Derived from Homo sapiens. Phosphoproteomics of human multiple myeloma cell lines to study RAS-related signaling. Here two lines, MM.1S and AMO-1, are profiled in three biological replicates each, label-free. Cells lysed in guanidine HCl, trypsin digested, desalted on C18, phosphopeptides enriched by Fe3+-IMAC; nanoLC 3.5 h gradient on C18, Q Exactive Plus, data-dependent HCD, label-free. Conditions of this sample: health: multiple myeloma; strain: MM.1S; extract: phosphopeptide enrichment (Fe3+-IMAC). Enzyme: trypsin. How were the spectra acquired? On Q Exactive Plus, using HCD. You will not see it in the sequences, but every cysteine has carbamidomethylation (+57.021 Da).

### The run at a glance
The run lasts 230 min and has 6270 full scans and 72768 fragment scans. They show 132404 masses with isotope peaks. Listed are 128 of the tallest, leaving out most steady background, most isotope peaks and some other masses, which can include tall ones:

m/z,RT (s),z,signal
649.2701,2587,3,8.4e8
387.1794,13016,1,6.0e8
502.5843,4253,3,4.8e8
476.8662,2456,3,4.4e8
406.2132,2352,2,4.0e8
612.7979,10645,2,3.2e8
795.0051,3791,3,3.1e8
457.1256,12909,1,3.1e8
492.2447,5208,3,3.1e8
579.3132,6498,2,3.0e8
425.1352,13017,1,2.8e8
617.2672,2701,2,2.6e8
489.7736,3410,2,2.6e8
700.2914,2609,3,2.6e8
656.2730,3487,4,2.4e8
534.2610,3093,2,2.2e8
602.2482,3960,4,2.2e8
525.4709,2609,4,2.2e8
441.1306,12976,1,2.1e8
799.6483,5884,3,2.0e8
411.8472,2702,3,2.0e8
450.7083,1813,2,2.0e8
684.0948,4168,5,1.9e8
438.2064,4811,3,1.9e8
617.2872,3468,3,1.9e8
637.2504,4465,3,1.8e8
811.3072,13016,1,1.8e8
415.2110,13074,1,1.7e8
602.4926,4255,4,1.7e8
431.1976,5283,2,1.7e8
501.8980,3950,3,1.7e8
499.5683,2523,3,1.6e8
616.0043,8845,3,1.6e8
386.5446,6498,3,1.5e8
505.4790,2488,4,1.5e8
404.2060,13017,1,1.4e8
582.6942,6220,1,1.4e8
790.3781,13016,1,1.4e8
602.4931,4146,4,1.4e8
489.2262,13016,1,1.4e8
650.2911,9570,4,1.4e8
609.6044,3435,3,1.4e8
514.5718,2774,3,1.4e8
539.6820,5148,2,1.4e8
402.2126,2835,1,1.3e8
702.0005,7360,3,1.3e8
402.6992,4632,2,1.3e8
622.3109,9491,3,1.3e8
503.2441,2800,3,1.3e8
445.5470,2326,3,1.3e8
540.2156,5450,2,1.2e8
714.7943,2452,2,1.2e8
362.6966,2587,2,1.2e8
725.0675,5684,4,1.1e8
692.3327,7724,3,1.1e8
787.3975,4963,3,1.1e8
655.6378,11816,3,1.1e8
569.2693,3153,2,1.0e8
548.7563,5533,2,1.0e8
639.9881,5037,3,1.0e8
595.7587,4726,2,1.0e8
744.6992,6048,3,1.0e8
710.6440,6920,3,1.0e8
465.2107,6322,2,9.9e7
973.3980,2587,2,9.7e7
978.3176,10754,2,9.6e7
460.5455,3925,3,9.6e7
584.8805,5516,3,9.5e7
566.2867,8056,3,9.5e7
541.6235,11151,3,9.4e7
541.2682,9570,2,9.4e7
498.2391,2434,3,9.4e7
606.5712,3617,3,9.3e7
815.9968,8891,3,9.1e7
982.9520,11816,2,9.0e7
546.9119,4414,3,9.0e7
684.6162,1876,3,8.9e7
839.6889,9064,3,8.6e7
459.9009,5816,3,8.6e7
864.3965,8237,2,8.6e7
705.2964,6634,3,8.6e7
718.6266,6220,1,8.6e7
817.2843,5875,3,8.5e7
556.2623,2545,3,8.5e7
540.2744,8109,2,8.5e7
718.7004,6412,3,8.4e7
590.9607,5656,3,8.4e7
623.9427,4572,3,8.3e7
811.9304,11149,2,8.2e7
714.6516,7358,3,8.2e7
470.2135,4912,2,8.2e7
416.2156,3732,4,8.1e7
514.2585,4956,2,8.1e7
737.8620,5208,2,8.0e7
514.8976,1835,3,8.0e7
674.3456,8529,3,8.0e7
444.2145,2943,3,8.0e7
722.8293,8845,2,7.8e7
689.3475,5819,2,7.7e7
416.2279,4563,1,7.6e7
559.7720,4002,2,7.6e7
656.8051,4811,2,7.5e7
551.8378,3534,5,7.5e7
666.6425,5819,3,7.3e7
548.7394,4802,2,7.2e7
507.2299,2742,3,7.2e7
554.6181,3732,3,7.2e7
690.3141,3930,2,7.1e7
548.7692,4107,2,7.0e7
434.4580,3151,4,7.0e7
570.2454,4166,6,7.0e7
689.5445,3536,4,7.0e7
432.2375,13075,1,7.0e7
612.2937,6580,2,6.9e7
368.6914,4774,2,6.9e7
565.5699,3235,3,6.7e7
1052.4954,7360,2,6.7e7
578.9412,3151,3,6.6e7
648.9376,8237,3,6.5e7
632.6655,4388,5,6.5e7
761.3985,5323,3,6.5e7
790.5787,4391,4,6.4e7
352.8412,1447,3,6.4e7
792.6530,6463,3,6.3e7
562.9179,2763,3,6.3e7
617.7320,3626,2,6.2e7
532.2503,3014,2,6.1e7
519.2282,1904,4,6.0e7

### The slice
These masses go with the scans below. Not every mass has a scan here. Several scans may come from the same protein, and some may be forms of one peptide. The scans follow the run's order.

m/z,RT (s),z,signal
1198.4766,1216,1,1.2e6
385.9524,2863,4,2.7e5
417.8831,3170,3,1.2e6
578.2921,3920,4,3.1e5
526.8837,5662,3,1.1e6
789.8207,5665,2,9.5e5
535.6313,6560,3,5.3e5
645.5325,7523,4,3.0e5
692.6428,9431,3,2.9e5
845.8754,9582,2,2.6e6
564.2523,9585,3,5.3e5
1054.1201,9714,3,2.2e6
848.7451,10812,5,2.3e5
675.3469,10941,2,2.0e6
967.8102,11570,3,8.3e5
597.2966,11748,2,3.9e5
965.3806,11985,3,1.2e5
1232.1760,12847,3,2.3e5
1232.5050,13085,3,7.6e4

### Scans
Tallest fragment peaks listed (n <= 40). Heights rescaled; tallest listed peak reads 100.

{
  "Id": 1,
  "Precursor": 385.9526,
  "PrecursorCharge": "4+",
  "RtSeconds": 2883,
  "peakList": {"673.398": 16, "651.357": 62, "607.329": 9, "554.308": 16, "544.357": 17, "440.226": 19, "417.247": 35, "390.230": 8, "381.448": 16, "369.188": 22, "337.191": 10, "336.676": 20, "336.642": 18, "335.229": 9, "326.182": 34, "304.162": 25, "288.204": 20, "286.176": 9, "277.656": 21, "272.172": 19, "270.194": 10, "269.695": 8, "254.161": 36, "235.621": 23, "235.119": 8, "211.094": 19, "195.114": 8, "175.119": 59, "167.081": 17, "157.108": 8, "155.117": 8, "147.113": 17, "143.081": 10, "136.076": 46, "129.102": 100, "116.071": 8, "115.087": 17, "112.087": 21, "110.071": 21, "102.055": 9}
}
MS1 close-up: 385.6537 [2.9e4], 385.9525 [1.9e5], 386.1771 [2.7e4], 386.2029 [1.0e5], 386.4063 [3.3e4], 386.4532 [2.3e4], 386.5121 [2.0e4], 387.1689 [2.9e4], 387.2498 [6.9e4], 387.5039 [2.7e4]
Peptide candidates:
#1 PRDETYKPHLER 99%
Assigned peaks: 175.12 [y1 +R] | 304.16 [y2 +E] | 417.25 [y3 +L] | 554.31 [y4 +H] | 277.66 [y4^2] | 651.36 [y5 +P] | 326.18 [y5^2] | 390.23 [y6^2 +K] | 254.16 [b2 +PR] | 369.19 [b3 +D] | 157.11 [y1-H2O] | 381.45 [precursor-H2O^4] | 235.12 [int(PH)] | 102.06 [immonium E] | 110.07 [immonium H] | 112.09 [immonium R-NH3] | 136.08 [immonium Y]

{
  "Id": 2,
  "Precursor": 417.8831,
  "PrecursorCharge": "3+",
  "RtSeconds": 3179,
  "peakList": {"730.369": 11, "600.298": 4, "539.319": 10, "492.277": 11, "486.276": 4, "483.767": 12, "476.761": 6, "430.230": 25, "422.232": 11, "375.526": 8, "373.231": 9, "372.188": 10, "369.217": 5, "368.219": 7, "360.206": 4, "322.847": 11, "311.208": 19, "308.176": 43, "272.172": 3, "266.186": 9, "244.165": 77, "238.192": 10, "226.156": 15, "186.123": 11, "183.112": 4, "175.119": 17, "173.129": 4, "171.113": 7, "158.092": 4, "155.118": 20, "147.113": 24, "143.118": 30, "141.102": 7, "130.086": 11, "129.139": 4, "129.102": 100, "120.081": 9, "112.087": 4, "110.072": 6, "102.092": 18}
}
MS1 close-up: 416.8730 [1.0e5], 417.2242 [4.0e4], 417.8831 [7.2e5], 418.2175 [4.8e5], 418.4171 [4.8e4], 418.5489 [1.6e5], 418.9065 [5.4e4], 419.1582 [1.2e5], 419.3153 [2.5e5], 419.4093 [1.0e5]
Peptide candidates:
#1 S[+79.9663]IKLDGKGEPK 99%
Assigned peaks: 147.11 [y1 +K] | 244.17 [y2 +P] | 430.23 [y4 +GE] | 308.18 [y6^2 +GK] | 730.37 [y7 +D] | 422.23 [y8^2 +L] | 486.28 [y9^2 +K] | 129.10 [y1-H2O] | 130.09 [y1-NH3] | 226.16 [y2-H2O] | 183.11 [b2-H3PO4] | 311.21 [b3-H3PO4] | 539.32 [b5-H3PO4] | 372.19 [int(GKGE)]

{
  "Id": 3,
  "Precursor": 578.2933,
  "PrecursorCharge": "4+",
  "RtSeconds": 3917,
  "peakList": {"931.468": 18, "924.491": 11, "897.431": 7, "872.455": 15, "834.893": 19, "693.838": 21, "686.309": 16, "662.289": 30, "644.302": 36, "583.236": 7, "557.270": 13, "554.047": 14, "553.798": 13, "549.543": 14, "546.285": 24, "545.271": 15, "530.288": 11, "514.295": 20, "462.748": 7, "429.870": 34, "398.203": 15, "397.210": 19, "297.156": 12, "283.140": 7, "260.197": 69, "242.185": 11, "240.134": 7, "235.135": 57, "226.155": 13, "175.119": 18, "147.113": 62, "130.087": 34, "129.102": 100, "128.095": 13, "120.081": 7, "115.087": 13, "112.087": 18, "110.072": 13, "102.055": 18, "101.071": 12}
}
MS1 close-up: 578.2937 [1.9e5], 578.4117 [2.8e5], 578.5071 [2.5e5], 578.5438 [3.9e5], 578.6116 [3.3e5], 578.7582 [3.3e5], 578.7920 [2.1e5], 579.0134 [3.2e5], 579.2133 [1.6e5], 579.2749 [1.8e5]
Peptide candidates:
#1 RRSS[+79.9663]PSARPPDVPGQQPQAAK 75%
#2 RRS[+79.9663]SPSARPPDVPGQQPQAAK 15%
The fragments leave the site open.
Assigned peaks (first sequence): 147.11 [y1 +K] | 514.30 [y5] | 924.49 [y9] | 462.75 [y9^2] | 872.46 [y17^2] | 644.30 [b11^2] | 429.87 [b11^3] | 693.84 [b12^2 +V] | 834.89 [b15^2 +PGQ] | 129.10 [y1-H2O] | 130.09 [y1-NH3] | 235.14 [b4-H3PO4^2] | 553.80 [precursor-H3PO4^4] | 283.14 [int(PGQ)] | 297.16 [int(PQA)] | 101.07 [immonium Q] | 112.09 [immonium R-NH3] | 554.05 [precursor-H3PO4^4 13C]

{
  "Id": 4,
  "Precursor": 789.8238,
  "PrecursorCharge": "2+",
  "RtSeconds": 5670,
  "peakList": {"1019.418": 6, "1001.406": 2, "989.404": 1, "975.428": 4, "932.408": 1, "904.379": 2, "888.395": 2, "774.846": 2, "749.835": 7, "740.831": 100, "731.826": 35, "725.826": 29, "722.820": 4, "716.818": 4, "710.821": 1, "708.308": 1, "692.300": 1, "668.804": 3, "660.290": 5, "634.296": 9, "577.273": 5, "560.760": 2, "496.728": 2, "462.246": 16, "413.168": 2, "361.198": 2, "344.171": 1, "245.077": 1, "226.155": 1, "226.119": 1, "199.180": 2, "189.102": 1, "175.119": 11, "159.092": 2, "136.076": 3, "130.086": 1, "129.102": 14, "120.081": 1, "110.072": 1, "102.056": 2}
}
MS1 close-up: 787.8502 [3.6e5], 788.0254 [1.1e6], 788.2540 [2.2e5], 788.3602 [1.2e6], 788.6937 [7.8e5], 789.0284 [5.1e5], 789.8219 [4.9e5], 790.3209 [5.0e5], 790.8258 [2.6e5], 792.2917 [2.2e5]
Peptide candidates:
#1 GSS[+79.9663]FQSGRDDTWR 95%
Assigned peaks: 175.12 [y1 +R] | 361.20 [y2 +W] | 462.25 [y3 +T] | 577.27 [y4 +D] | 692.30 [y5 +D] | 496.73 [y8^2 +SGR] | 560.76 [y9^2 +Q] | 634.30 [y10^2 +F] | 344.17 [y2-NH3] | 888.40 [y7-NH3] | 975.43 [y8-NH3] | 668.80 [y11-H3PO4^2] | 1019.42 [b10-H3PO4] | 740.83 [precursor-H3PO4^2] | 120.08 [immonium F] | 159.09 [immonium W]

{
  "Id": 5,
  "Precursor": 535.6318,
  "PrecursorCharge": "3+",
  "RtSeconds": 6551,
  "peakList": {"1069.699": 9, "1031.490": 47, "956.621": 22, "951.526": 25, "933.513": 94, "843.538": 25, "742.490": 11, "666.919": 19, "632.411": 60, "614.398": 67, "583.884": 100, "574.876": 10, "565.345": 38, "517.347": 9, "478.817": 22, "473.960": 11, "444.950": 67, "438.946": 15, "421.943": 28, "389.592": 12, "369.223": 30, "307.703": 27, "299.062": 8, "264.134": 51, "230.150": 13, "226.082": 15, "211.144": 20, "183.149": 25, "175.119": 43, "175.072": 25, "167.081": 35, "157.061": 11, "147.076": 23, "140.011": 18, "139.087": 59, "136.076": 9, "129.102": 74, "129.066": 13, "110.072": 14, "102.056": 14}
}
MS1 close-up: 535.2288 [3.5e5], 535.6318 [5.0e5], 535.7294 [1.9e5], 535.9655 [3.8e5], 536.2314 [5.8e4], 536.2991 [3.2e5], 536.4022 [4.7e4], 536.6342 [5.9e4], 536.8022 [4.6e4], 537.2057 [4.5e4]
Peptide candidates:
#1 SSS[+79.9663]PPILTKPTLKR 98%
Assigned peaks: 175.12 [y1 +R] | 517.35 [y4 +TLK] | 614.40 [y5 +P] | 307.70 [y5^2] | 742.49 [y6 +K] | 843.54 [y7 +T] | 956.62 [y8 +L] | 478.82 [y8^2] | 1069.70 [y9 +I] | 583.88 [y10^2 +P] | 632.41 [y11^2 +P] | 421.94 [y11^3] | 175.07 [b2 +SS] | 574.88 [y10-H2O^2] | 666.92 [y12-H3PO4^2] | 157.06 [b2-H2O] | 147.08 [a2]

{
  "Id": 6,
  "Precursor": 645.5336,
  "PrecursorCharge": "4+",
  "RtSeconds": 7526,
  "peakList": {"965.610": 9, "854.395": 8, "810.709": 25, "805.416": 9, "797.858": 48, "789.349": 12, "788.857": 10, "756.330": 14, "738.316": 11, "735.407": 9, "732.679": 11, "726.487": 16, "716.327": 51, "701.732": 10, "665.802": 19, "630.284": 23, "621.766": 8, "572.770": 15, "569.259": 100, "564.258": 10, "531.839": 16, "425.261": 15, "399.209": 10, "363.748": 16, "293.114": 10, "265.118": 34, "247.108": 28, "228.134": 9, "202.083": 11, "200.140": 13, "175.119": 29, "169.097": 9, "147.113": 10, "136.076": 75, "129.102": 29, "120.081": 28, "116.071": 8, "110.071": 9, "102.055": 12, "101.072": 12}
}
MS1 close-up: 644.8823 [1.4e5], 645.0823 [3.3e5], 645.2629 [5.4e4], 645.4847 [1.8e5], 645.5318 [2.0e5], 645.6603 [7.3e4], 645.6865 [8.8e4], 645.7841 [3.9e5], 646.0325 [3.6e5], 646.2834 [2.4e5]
Peptide candidates:
#1 QPFADQSLYTADS[+79.9663]ENEEDKRR 90%
Assigned peaks: 175.12 [y1 +R] | 621.77 [y9^2] | 572.77 [y9-H3PO4^2] | 630.28 [y10-H3PO4^2] | 665.80 [y11-H3PO4^2] | 716.33 [y12-H3PO4^2] | 797.86 [y13-H3PO4^2] | 854.40 [y14-H3PO4^2] | 756.33 [b7-H2O] | 101.07 [a1] | 247.11 [int(YT-H2O)] | 265.12 [int(YT)] | 102.06 [immonium E] | 120.08 [immonium F] | 136.08 [immonium Y]

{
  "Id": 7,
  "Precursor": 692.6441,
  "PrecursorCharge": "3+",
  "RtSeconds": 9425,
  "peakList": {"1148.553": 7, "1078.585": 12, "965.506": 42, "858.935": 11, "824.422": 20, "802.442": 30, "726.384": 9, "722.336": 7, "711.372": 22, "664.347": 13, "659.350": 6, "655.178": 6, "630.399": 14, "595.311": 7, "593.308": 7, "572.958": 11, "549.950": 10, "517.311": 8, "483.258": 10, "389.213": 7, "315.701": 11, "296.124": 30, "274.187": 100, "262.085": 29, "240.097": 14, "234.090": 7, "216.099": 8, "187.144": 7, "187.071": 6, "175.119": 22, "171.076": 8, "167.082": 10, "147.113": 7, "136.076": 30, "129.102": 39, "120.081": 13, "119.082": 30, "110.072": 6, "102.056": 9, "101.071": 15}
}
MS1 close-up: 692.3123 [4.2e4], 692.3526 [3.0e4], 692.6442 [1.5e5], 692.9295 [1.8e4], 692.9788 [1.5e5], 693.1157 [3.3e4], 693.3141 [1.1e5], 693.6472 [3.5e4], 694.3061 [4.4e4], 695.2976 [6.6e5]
Peptide candidates:
#1 TCS[+79.9663]PESQQIYGDIKDVR 99%
Assigned peaks: 175.12 [y1 +R] | 274.19 [y2 +V] | 389.21 [y3 +D] | 517.31 [y4 +K] | 630.40 [y5 +I] | 315.70 [y5^2] | 802.44 [y7 +GD] | 965.51 [y8 +Y] | 483.26 [y8^2] | 1078.59 [y9 +I] | 711.37 [y12^2 +SQQ] | 824.42 [y14^2 +PE] | 549.95 [y14^3] | 262.09 [b2 +TC] | 655.18 [b5 +S[+79.9663]PE] | 595.31 [y10-NH3^2] | 659.35 [y11-NH3^2] | 858.94 [y15-H3PO4^2] | 234.09 [a2] | 216.10 [int(SQ)] | 101.07 [immonium Q] | 102.06 [immonium E] | 136.08 [immonium Y]

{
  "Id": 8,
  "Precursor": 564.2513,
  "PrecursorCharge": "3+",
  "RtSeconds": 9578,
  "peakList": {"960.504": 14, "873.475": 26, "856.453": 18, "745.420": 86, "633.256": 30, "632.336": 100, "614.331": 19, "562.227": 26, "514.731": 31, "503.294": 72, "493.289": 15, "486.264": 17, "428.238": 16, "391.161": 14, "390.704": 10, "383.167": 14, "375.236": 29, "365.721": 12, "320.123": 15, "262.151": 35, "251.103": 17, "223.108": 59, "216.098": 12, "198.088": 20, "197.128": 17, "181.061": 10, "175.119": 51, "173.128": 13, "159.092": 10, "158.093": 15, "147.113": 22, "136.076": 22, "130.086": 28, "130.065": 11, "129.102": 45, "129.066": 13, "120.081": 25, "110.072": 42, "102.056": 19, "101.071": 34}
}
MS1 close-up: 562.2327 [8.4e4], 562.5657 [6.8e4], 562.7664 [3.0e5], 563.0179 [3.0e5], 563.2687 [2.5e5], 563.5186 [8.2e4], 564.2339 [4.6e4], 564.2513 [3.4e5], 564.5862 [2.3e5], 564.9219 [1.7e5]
Peptide candidates:
#1 SYS[+79.9663]AGNASQLEQLSR 90%
#2 S[+79.9663]YSAGNASQLEQLSR 5%
The fragments leave the site open.
Assigned peaks (first sequence): 175.12 [y1 +R] | 262.15 [y2 +S] | 375.24 [y3 +L] | 503.29 [y4 +Q] | 632.34 [y5 +E] | 745.42 [y6 +L] | 873.48 [y7 +Q] | 960.50 [y8 +S] | 251.10 [b2 +SY] | 158.09 [y1-NH3] | 486.26 [y4-NH3] | 614.33 [y5-H2O] | 856.45 [y7-NH3] | 428.24 [y7-H2O^2] | 320.12 [b3-H3PO4] | 391.16 [b4-H3PO4] | 562.23 [b6-H3PO4] | 223.11 [a2] | 129.07 [int(AG)] | 198.09 [int(SQ-H2O)] | 216.10 [int(SQ)] | 101.07 [immonium Q] | 102.06 [immonium E] | 136.08 [immonium Y]

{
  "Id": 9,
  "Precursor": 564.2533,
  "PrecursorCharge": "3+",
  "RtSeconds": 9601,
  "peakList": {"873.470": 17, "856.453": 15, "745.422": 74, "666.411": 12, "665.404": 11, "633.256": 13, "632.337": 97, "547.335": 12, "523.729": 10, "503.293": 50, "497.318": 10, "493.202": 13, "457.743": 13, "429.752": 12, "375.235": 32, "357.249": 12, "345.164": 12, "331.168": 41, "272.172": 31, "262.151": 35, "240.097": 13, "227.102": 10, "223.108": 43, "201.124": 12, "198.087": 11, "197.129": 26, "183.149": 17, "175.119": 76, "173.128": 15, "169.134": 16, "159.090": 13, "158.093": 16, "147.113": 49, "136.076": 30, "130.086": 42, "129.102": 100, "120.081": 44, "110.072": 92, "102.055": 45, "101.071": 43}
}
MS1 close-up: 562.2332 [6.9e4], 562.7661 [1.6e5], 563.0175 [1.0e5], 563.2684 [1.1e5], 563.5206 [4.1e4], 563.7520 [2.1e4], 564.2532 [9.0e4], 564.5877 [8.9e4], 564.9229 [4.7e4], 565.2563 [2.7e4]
The same precursor as scan 8 and at about the same time. A modification may sit on another residue here, which would move the fragments between the two sites. Shared peaks include that scan's y1, y2, y3, y4, y5 and y6.
Peptide candidates:
#1 S[+79.9663]YSAGNASQLEQLSR 55%
#2 SYS[+79.9663]AGNASQLEQLSR 35%
#3 SYSAGNAS[+79.9663]QLEQLSR 5%
The fragments leave the site open.
Assigned peaks (first sequence): 175.12 [y1 +R] | 262.15 [y2 +S] | 375.24 [y3 +L] | 503.29 [y4 +Q] | 632.34 [y5 +E] | 745.42 [y6 +L] | 158.09 [y1-NH3] | 856.45 [y7-NH3] | 101.07 [immonium Q] | 102.06 [immonium E] | 136.08 [immonium Y]

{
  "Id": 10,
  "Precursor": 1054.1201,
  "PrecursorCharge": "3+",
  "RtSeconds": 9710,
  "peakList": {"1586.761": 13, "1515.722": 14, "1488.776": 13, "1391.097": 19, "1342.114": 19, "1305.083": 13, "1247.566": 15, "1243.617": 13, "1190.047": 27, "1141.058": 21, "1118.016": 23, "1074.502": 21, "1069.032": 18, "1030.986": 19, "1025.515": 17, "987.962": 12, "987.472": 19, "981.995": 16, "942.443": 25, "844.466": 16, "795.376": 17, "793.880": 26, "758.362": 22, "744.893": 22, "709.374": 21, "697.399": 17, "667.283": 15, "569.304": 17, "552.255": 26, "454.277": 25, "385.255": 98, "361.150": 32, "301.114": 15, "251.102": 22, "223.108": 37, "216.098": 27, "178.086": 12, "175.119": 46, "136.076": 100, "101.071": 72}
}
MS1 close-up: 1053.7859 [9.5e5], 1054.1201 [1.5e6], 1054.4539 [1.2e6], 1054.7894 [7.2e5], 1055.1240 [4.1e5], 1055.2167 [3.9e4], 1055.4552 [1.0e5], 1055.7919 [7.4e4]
Peptide candidates: no reliable match

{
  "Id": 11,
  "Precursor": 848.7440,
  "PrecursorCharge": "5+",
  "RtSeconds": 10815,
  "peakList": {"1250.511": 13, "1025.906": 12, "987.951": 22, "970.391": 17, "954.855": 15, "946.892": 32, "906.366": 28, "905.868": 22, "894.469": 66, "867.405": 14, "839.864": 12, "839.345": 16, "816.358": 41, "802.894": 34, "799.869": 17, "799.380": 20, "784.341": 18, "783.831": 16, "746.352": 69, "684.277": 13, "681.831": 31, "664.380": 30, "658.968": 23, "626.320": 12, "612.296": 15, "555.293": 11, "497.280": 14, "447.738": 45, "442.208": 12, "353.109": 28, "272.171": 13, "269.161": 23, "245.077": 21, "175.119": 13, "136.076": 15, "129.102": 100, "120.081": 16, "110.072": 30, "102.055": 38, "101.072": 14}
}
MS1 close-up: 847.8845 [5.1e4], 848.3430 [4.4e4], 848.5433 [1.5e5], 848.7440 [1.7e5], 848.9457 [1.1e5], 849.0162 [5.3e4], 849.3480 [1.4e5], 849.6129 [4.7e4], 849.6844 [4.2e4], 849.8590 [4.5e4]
Peptide candidates:
#1 LKDLGHPVEEEDELES[+79.9663]GDQEDEDDES[+79.9663]EDPGKDLDHI isolated at M+2 90%
Assigned peaks: 269.16 [y2 +HI] | 612.30 [y5 +DLD] | 894.47 [y8 +PGK] | 447.74 [y8^2] | 954.86 [y16^2] | 664.38 [b6] | 681.83 [b12^2] | 746.35 [b13^2 +E] | 802.89 [b14^2 +L] | 783.83 [y14-H3PO4^2] | 905.87 [y16-H3PO4^2] | 970.39 [y17-H3PO4^2] | 987.95 [b18-H3PO4^2] | 245.08 [int(ED)] | 101.07 [immonium Q] | 102.06 [immonium E] | 110.07 [immonium H] | 906.37 [y16-H3PO4^2 13C]

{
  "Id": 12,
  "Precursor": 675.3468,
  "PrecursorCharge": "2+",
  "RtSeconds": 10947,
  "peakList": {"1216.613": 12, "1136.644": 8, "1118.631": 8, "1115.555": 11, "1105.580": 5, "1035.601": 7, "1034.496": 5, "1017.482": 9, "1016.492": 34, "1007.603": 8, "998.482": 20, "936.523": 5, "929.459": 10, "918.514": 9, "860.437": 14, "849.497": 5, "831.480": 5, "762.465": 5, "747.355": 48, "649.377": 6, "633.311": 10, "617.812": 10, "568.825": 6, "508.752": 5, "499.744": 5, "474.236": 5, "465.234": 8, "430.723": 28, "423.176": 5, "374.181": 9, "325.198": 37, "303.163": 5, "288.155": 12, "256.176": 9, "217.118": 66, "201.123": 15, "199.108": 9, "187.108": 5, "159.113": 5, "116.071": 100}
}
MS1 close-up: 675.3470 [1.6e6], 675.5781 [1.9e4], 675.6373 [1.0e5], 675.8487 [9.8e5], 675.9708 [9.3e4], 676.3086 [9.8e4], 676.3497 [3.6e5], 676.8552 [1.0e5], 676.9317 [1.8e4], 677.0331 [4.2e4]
Peptide candidates:
#1 RVS[+79.9663]PLNLSSVTP 99%
Assigned peaks: 116.07 [y1 +P] | 217.12 [y2 +T] | 256.18 [b2 +RV] | 423.18 [b3 +S[+79.9663]] | 633.31 [b5 +PL] | 747.36 [b6 +N] | 374.18 [b6^2] | 860.44 [b7 +L] | 430.72 [b7^2] | 474.24 [b8^2 +S] | 1034.50 [b9 +S] | 617.81 [b11^2 +VT] | 199.11 [y2-H2O] | 325.20 [b3-H3PO4] | 649.38 [b6-H3PO4] | 762.47 [b7-H3PO4] | 849.50 [b8-H3PO4] | 929.46 [b8-H2O] | 465.23 [b8-H2O^2] | 936.52 [b9-H3PO4] | 1016.49 [b9-H2O] | 1017.48 [b9-NH3] | 508.75 [b9-H2O^2] | 1035.60 [b10-H3PO4] | 1115.56 [b10-H2O] | 1136.64 [b11-H3PO4] | 1216.61 [b11-H2O] | 568.83 [b11-H3PO4^2] | 159.11 [int(SV-CO)] | 187.11 [int(SV)] | 201.12 [int(LS)] | 288.16 [int(LSS)]

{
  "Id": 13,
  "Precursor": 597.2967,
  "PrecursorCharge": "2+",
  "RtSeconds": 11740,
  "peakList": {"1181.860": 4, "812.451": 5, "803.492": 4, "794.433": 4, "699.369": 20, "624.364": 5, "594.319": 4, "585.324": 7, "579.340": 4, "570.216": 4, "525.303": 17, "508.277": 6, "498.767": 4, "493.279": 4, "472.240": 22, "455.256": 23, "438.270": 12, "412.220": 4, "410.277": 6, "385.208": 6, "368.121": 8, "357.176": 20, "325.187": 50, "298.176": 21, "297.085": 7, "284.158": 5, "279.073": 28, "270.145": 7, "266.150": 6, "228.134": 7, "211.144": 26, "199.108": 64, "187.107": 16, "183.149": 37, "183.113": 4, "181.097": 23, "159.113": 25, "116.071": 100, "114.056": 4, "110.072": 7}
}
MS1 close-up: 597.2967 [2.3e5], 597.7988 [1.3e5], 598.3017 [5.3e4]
Peptide candidates:
#1 VSPLNLSSVT[+79.9663]P 99%
Assigned peaks: 116.07 [y1 +P] | 297.09 [y2 +T[+79.9663]] | 570.22 [y5 +SSV] | 187.11 [b2 +VS] | 284.16 [b3 +P] | 624.36 [b6 +LNL] | 199.11 [y2-H3PO4] | 279.07 [y2-H2O] | 298.18 [y3-H3PO4] | 385.21 [y4-H3PO4] | 472.24 [y5-H3PO4] | 585.32 [y6-H3PO4] | 699.37 [y7-H3PO4] | 812.45 [y8-H3PO4] | 266.15 [b3-H2O] | 493.28 [b5-H2O] | 159.11 [a2] | 183.15 [int(PL-CO)] | 211.14 [int(PL)] | 228.13 [int(LN)] | 325.19 [int(PLN)] | 368.12 [int(SVT[+79.9663])] | 412.22 [int(SPLN)] | 438.27 [int(PLNL)] | 525.30 [int(PLNLS)]

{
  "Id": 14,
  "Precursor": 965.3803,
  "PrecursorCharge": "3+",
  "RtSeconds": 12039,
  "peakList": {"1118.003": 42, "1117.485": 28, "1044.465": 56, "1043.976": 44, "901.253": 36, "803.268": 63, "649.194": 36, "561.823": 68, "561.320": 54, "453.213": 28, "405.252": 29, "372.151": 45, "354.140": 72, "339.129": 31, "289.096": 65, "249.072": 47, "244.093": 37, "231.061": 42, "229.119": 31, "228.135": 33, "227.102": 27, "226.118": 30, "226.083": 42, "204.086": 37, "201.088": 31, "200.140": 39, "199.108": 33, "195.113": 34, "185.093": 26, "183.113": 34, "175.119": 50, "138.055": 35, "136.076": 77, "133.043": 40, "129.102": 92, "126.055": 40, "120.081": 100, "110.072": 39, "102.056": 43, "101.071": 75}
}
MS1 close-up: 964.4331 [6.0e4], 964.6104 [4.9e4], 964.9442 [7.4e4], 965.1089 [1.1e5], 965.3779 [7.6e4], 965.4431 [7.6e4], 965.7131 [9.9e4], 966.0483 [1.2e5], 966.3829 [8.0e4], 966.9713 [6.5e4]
Peptide candidates:
#1 ENQVVELHYDAICQYMGPS[+79.9663]DTDDD 45%
#2 ENQVVELHYDAICQYMGPSDT[+79.9663]DDD 15%
#3 another sequence or form 40%
The fragments leave the site open.
Assigned peaks (first sequence): 249.07 [y2 +DD] | 901.25 [y8] | 244.09 [b2 +EN] | 372.15 [b3 +Q] | 231.06 [y2-H2O] | 649.19 [y6-H3PO4] | 803.27 [y8-H3PO4] | 226.08 [b2-H2O] | 354.14 [b3-H2O] | 453.21 [b4-H2O] | 102.06 [a1] | 101.07 [immonium Q] | 110.07 [immonium H] | 133.04 [immonium C(cam)] | 136.08 [immonium Y]

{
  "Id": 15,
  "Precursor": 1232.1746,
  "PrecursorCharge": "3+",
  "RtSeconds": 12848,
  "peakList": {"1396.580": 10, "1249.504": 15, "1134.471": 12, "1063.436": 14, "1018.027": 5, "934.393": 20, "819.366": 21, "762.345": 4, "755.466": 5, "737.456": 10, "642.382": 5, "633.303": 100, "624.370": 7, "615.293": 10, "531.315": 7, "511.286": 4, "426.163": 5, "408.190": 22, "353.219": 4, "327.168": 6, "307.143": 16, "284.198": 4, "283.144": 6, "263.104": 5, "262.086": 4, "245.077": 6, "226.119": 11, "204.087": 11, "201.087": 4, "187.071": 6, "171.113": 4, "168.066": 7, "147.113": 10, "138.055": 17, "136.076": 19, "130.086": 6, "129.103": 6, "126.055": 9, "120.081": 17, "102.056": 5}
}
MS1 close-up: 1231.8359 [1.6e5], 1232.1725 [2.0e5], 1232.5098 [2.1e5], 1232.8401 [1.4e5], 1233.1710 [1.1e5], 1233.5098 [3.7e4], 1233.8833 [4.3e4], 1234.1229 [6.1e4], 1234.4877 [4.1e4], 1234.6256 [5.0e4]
Peptide candidates:
#1 GLLGTSLLLDTVES[+79.9663]ES[+79.9663]DDEYFDAEDGEPQTCK isolated at M+1 30%
#2 GLLGTSLLLDT[+79.9663]VESES[+79.9663]DDEYFDAEDGEPQTCK isolated at M+1 20%
#3 GLLGTSLLLDT[+79.9663]VES[+79.9663]ESDDEYFDAEDGEPQTCK isolated at M+1 20%
#4 GLLGTSLLLDTVES[+79.9663]ESDDEY[+79.9663]FDAEDGEPQTCK isolated at M+1 5%
#5 another sequence or form 25%
The fragments leave the site open.
Assigned peaks (first sequence): 147.11 [y1 +K] | 307.14 [y2 +C] | 408.19 [y3 +T] | 633.30 [y5 +PQ] | 762.35 [y6 +E] | 819.37 [y7 +G] | 934.39 [y8 +D] | 1063.44 [y9 +E] | 1134.47 [y10 +A] | 1249.50 [y11 +D] | 1396.58 [y12 +F] | 171.11 [b2 +GL] | 284.20 [b3 +L] | 642.38 [b7] | 755.47 [b8 +L] | 129.10 [y1-H2O] | 130.09 [y1-NH3] | 615.29 [y5-H2O] | 511.29 [b6-H2O] | 624.37 [b7-H2O] | 737.46 [b8-H2O] | 187.07 [int(DA)] | 201.09 [int(AE)] | 226.12 [int(PQ)] | 245.08 [int(DE)] | 262.09 [int(TC)] | 263.10 [int(FD)] | 327.17 [int(PQT)] | 426.16 [int(YFD)] | 102.06 [immonium E] | 120.08 [immonium F] | 136.08 [immonium Y]

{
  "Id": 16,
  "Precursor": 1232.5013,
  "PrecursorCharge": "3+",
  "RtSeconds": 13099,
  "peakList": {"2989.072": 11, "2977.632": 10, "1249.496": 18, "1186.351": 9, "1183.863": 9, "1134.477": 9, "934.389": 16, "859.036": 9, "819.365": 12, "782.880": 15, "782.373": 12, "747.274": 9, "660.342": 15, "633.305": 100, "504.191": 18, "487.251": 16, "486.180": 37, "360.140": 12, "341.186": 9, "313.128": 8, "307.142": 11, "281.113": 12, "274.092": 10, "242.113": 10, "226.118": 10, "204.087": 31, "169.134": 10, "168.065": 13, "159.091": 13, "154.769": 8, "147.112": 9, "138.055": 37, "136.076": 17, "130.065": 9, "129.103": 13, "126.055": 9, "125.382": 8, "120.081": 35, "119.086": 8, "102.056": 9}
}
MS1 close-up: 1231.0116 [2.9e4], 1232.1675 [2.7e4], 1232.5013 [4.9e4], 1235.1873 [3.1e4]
Peptide candidates:
#1 GLLGTS[+79.9663]LLLDTVES[+79.9663]ESDDEYFDAEDGEPQTCK isolated at M+2 10%
#2 GLLGTS[+79.9663]LLLDTVESES[+79.9663]DDEYFDAEDGEPQTCK isolated at M+2 10%
#3 GLLGT[+79.9663]S[+79.9663]LLLDTVESESDDEYFDAEDGEPQTCK isolated at M+2 5%
#4 GLLGTS[+79.9663]LLLDT[+79.9663]VESESDDEYFDAEDGEPQTCK isolated at M+2 5%
#5 another sequence or form 70%
The fragments leave the site open.
Assigned peaks (first sequence): 147.11 [y1 +K] | 307.14 [y2 +C] | 633.31 [y5 +PQT] | 819.37 [y7 +GE] | 934.39 [y8 +D] | 1134.48 [y10 +AE] | 1249.50 [y11 +D] | 129.10 [y1-H2O] | 102.06 [immonium E] | 120.08 [immonium F] | 136.08 [immonium Y]

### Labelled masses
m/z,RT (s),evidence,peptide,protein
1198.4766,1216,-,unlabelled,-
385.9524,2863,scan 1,PRDETYKPHLER,ZFP91
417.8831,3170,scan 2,S[+79.9663]IKLDGKGEPK,IQGAP2
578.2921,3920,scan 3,RRSS[+79.9663]PSARPPDVPGQQPQAAK (site uncertain),ZFP91
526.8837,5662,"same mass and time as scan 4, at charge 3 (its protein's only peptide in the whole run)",GSS[+79.9663]FQSGRDDTWR,EXOC2 (rests on one peptide)
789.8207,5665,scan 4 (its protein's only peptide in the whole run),GSS[+79.9663]FQSGRDDTWR,EXOC2 (rests on one peptide)
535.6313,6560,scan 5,SSS[+79.9663]PPILTKPTLKR,KAT6A
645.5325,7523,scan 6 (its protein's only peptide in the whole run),QPFADQSLYTADS[+79.9663]ENEEDKRR,KDM7A (rests on one peptide)
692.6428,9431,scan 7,TCS[+79.9663]PESQQIYGDIKDVR,FLYWCH1
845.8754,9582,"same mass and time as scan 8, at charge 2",SYS[+79.9663]AGNASQLEQLSR (site uncertain),KANK1
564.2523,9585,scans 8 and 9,SYS[+79.9663]AGNASQLEQLSR (site uncertain),KANK1
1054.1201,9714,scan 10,unlabelled,-
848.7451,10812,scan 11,LKDLGHPVEEEDELES[+79.9663]GDQEDEDDES[+79.9663]EDPGKDLDHI isolated at M+2,USO1
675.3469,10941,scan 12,RVS[+79.9663]PLNLSSVTP,CDC23
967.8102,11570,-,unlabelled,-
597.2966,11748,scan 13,VSPLNLSSVT[+79.9663]P,CDC23
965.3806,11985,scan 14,ENQVVELHYDAICQYMGPS[+79.9663]DTDDD (only a guess),"GPKOW, if the peptide is right"
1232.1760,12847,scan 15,GLLGTSLLLDTVES[+79.9663]ES[+79.9663]DDEYFDAEDGEPQTCK isolated at M+1 (only a guess),"VPS13C, if the peptide is right"
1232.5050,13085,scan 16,GLLGTS[+79.9663]LLLDTVES[+79.9663]ESDDEYFDAEDGEPQTCK isolated at M+2 (only a guess),"VPS13C, if the peptide is right"

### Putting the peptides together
- Scans 1 and 3: 2 peptides of E3 ubiquitin-protein ligase ZFP91 (ZFP91, Q96JP5). These scans cover residues 80-100 and 230-241 of its 570 residues.
- Scans 12 and 13: 2 peptides of Cell division cycle protein 23 homolog (CDC23, Q9UJX2). These scans cover residues 586-597 of its 597 residues.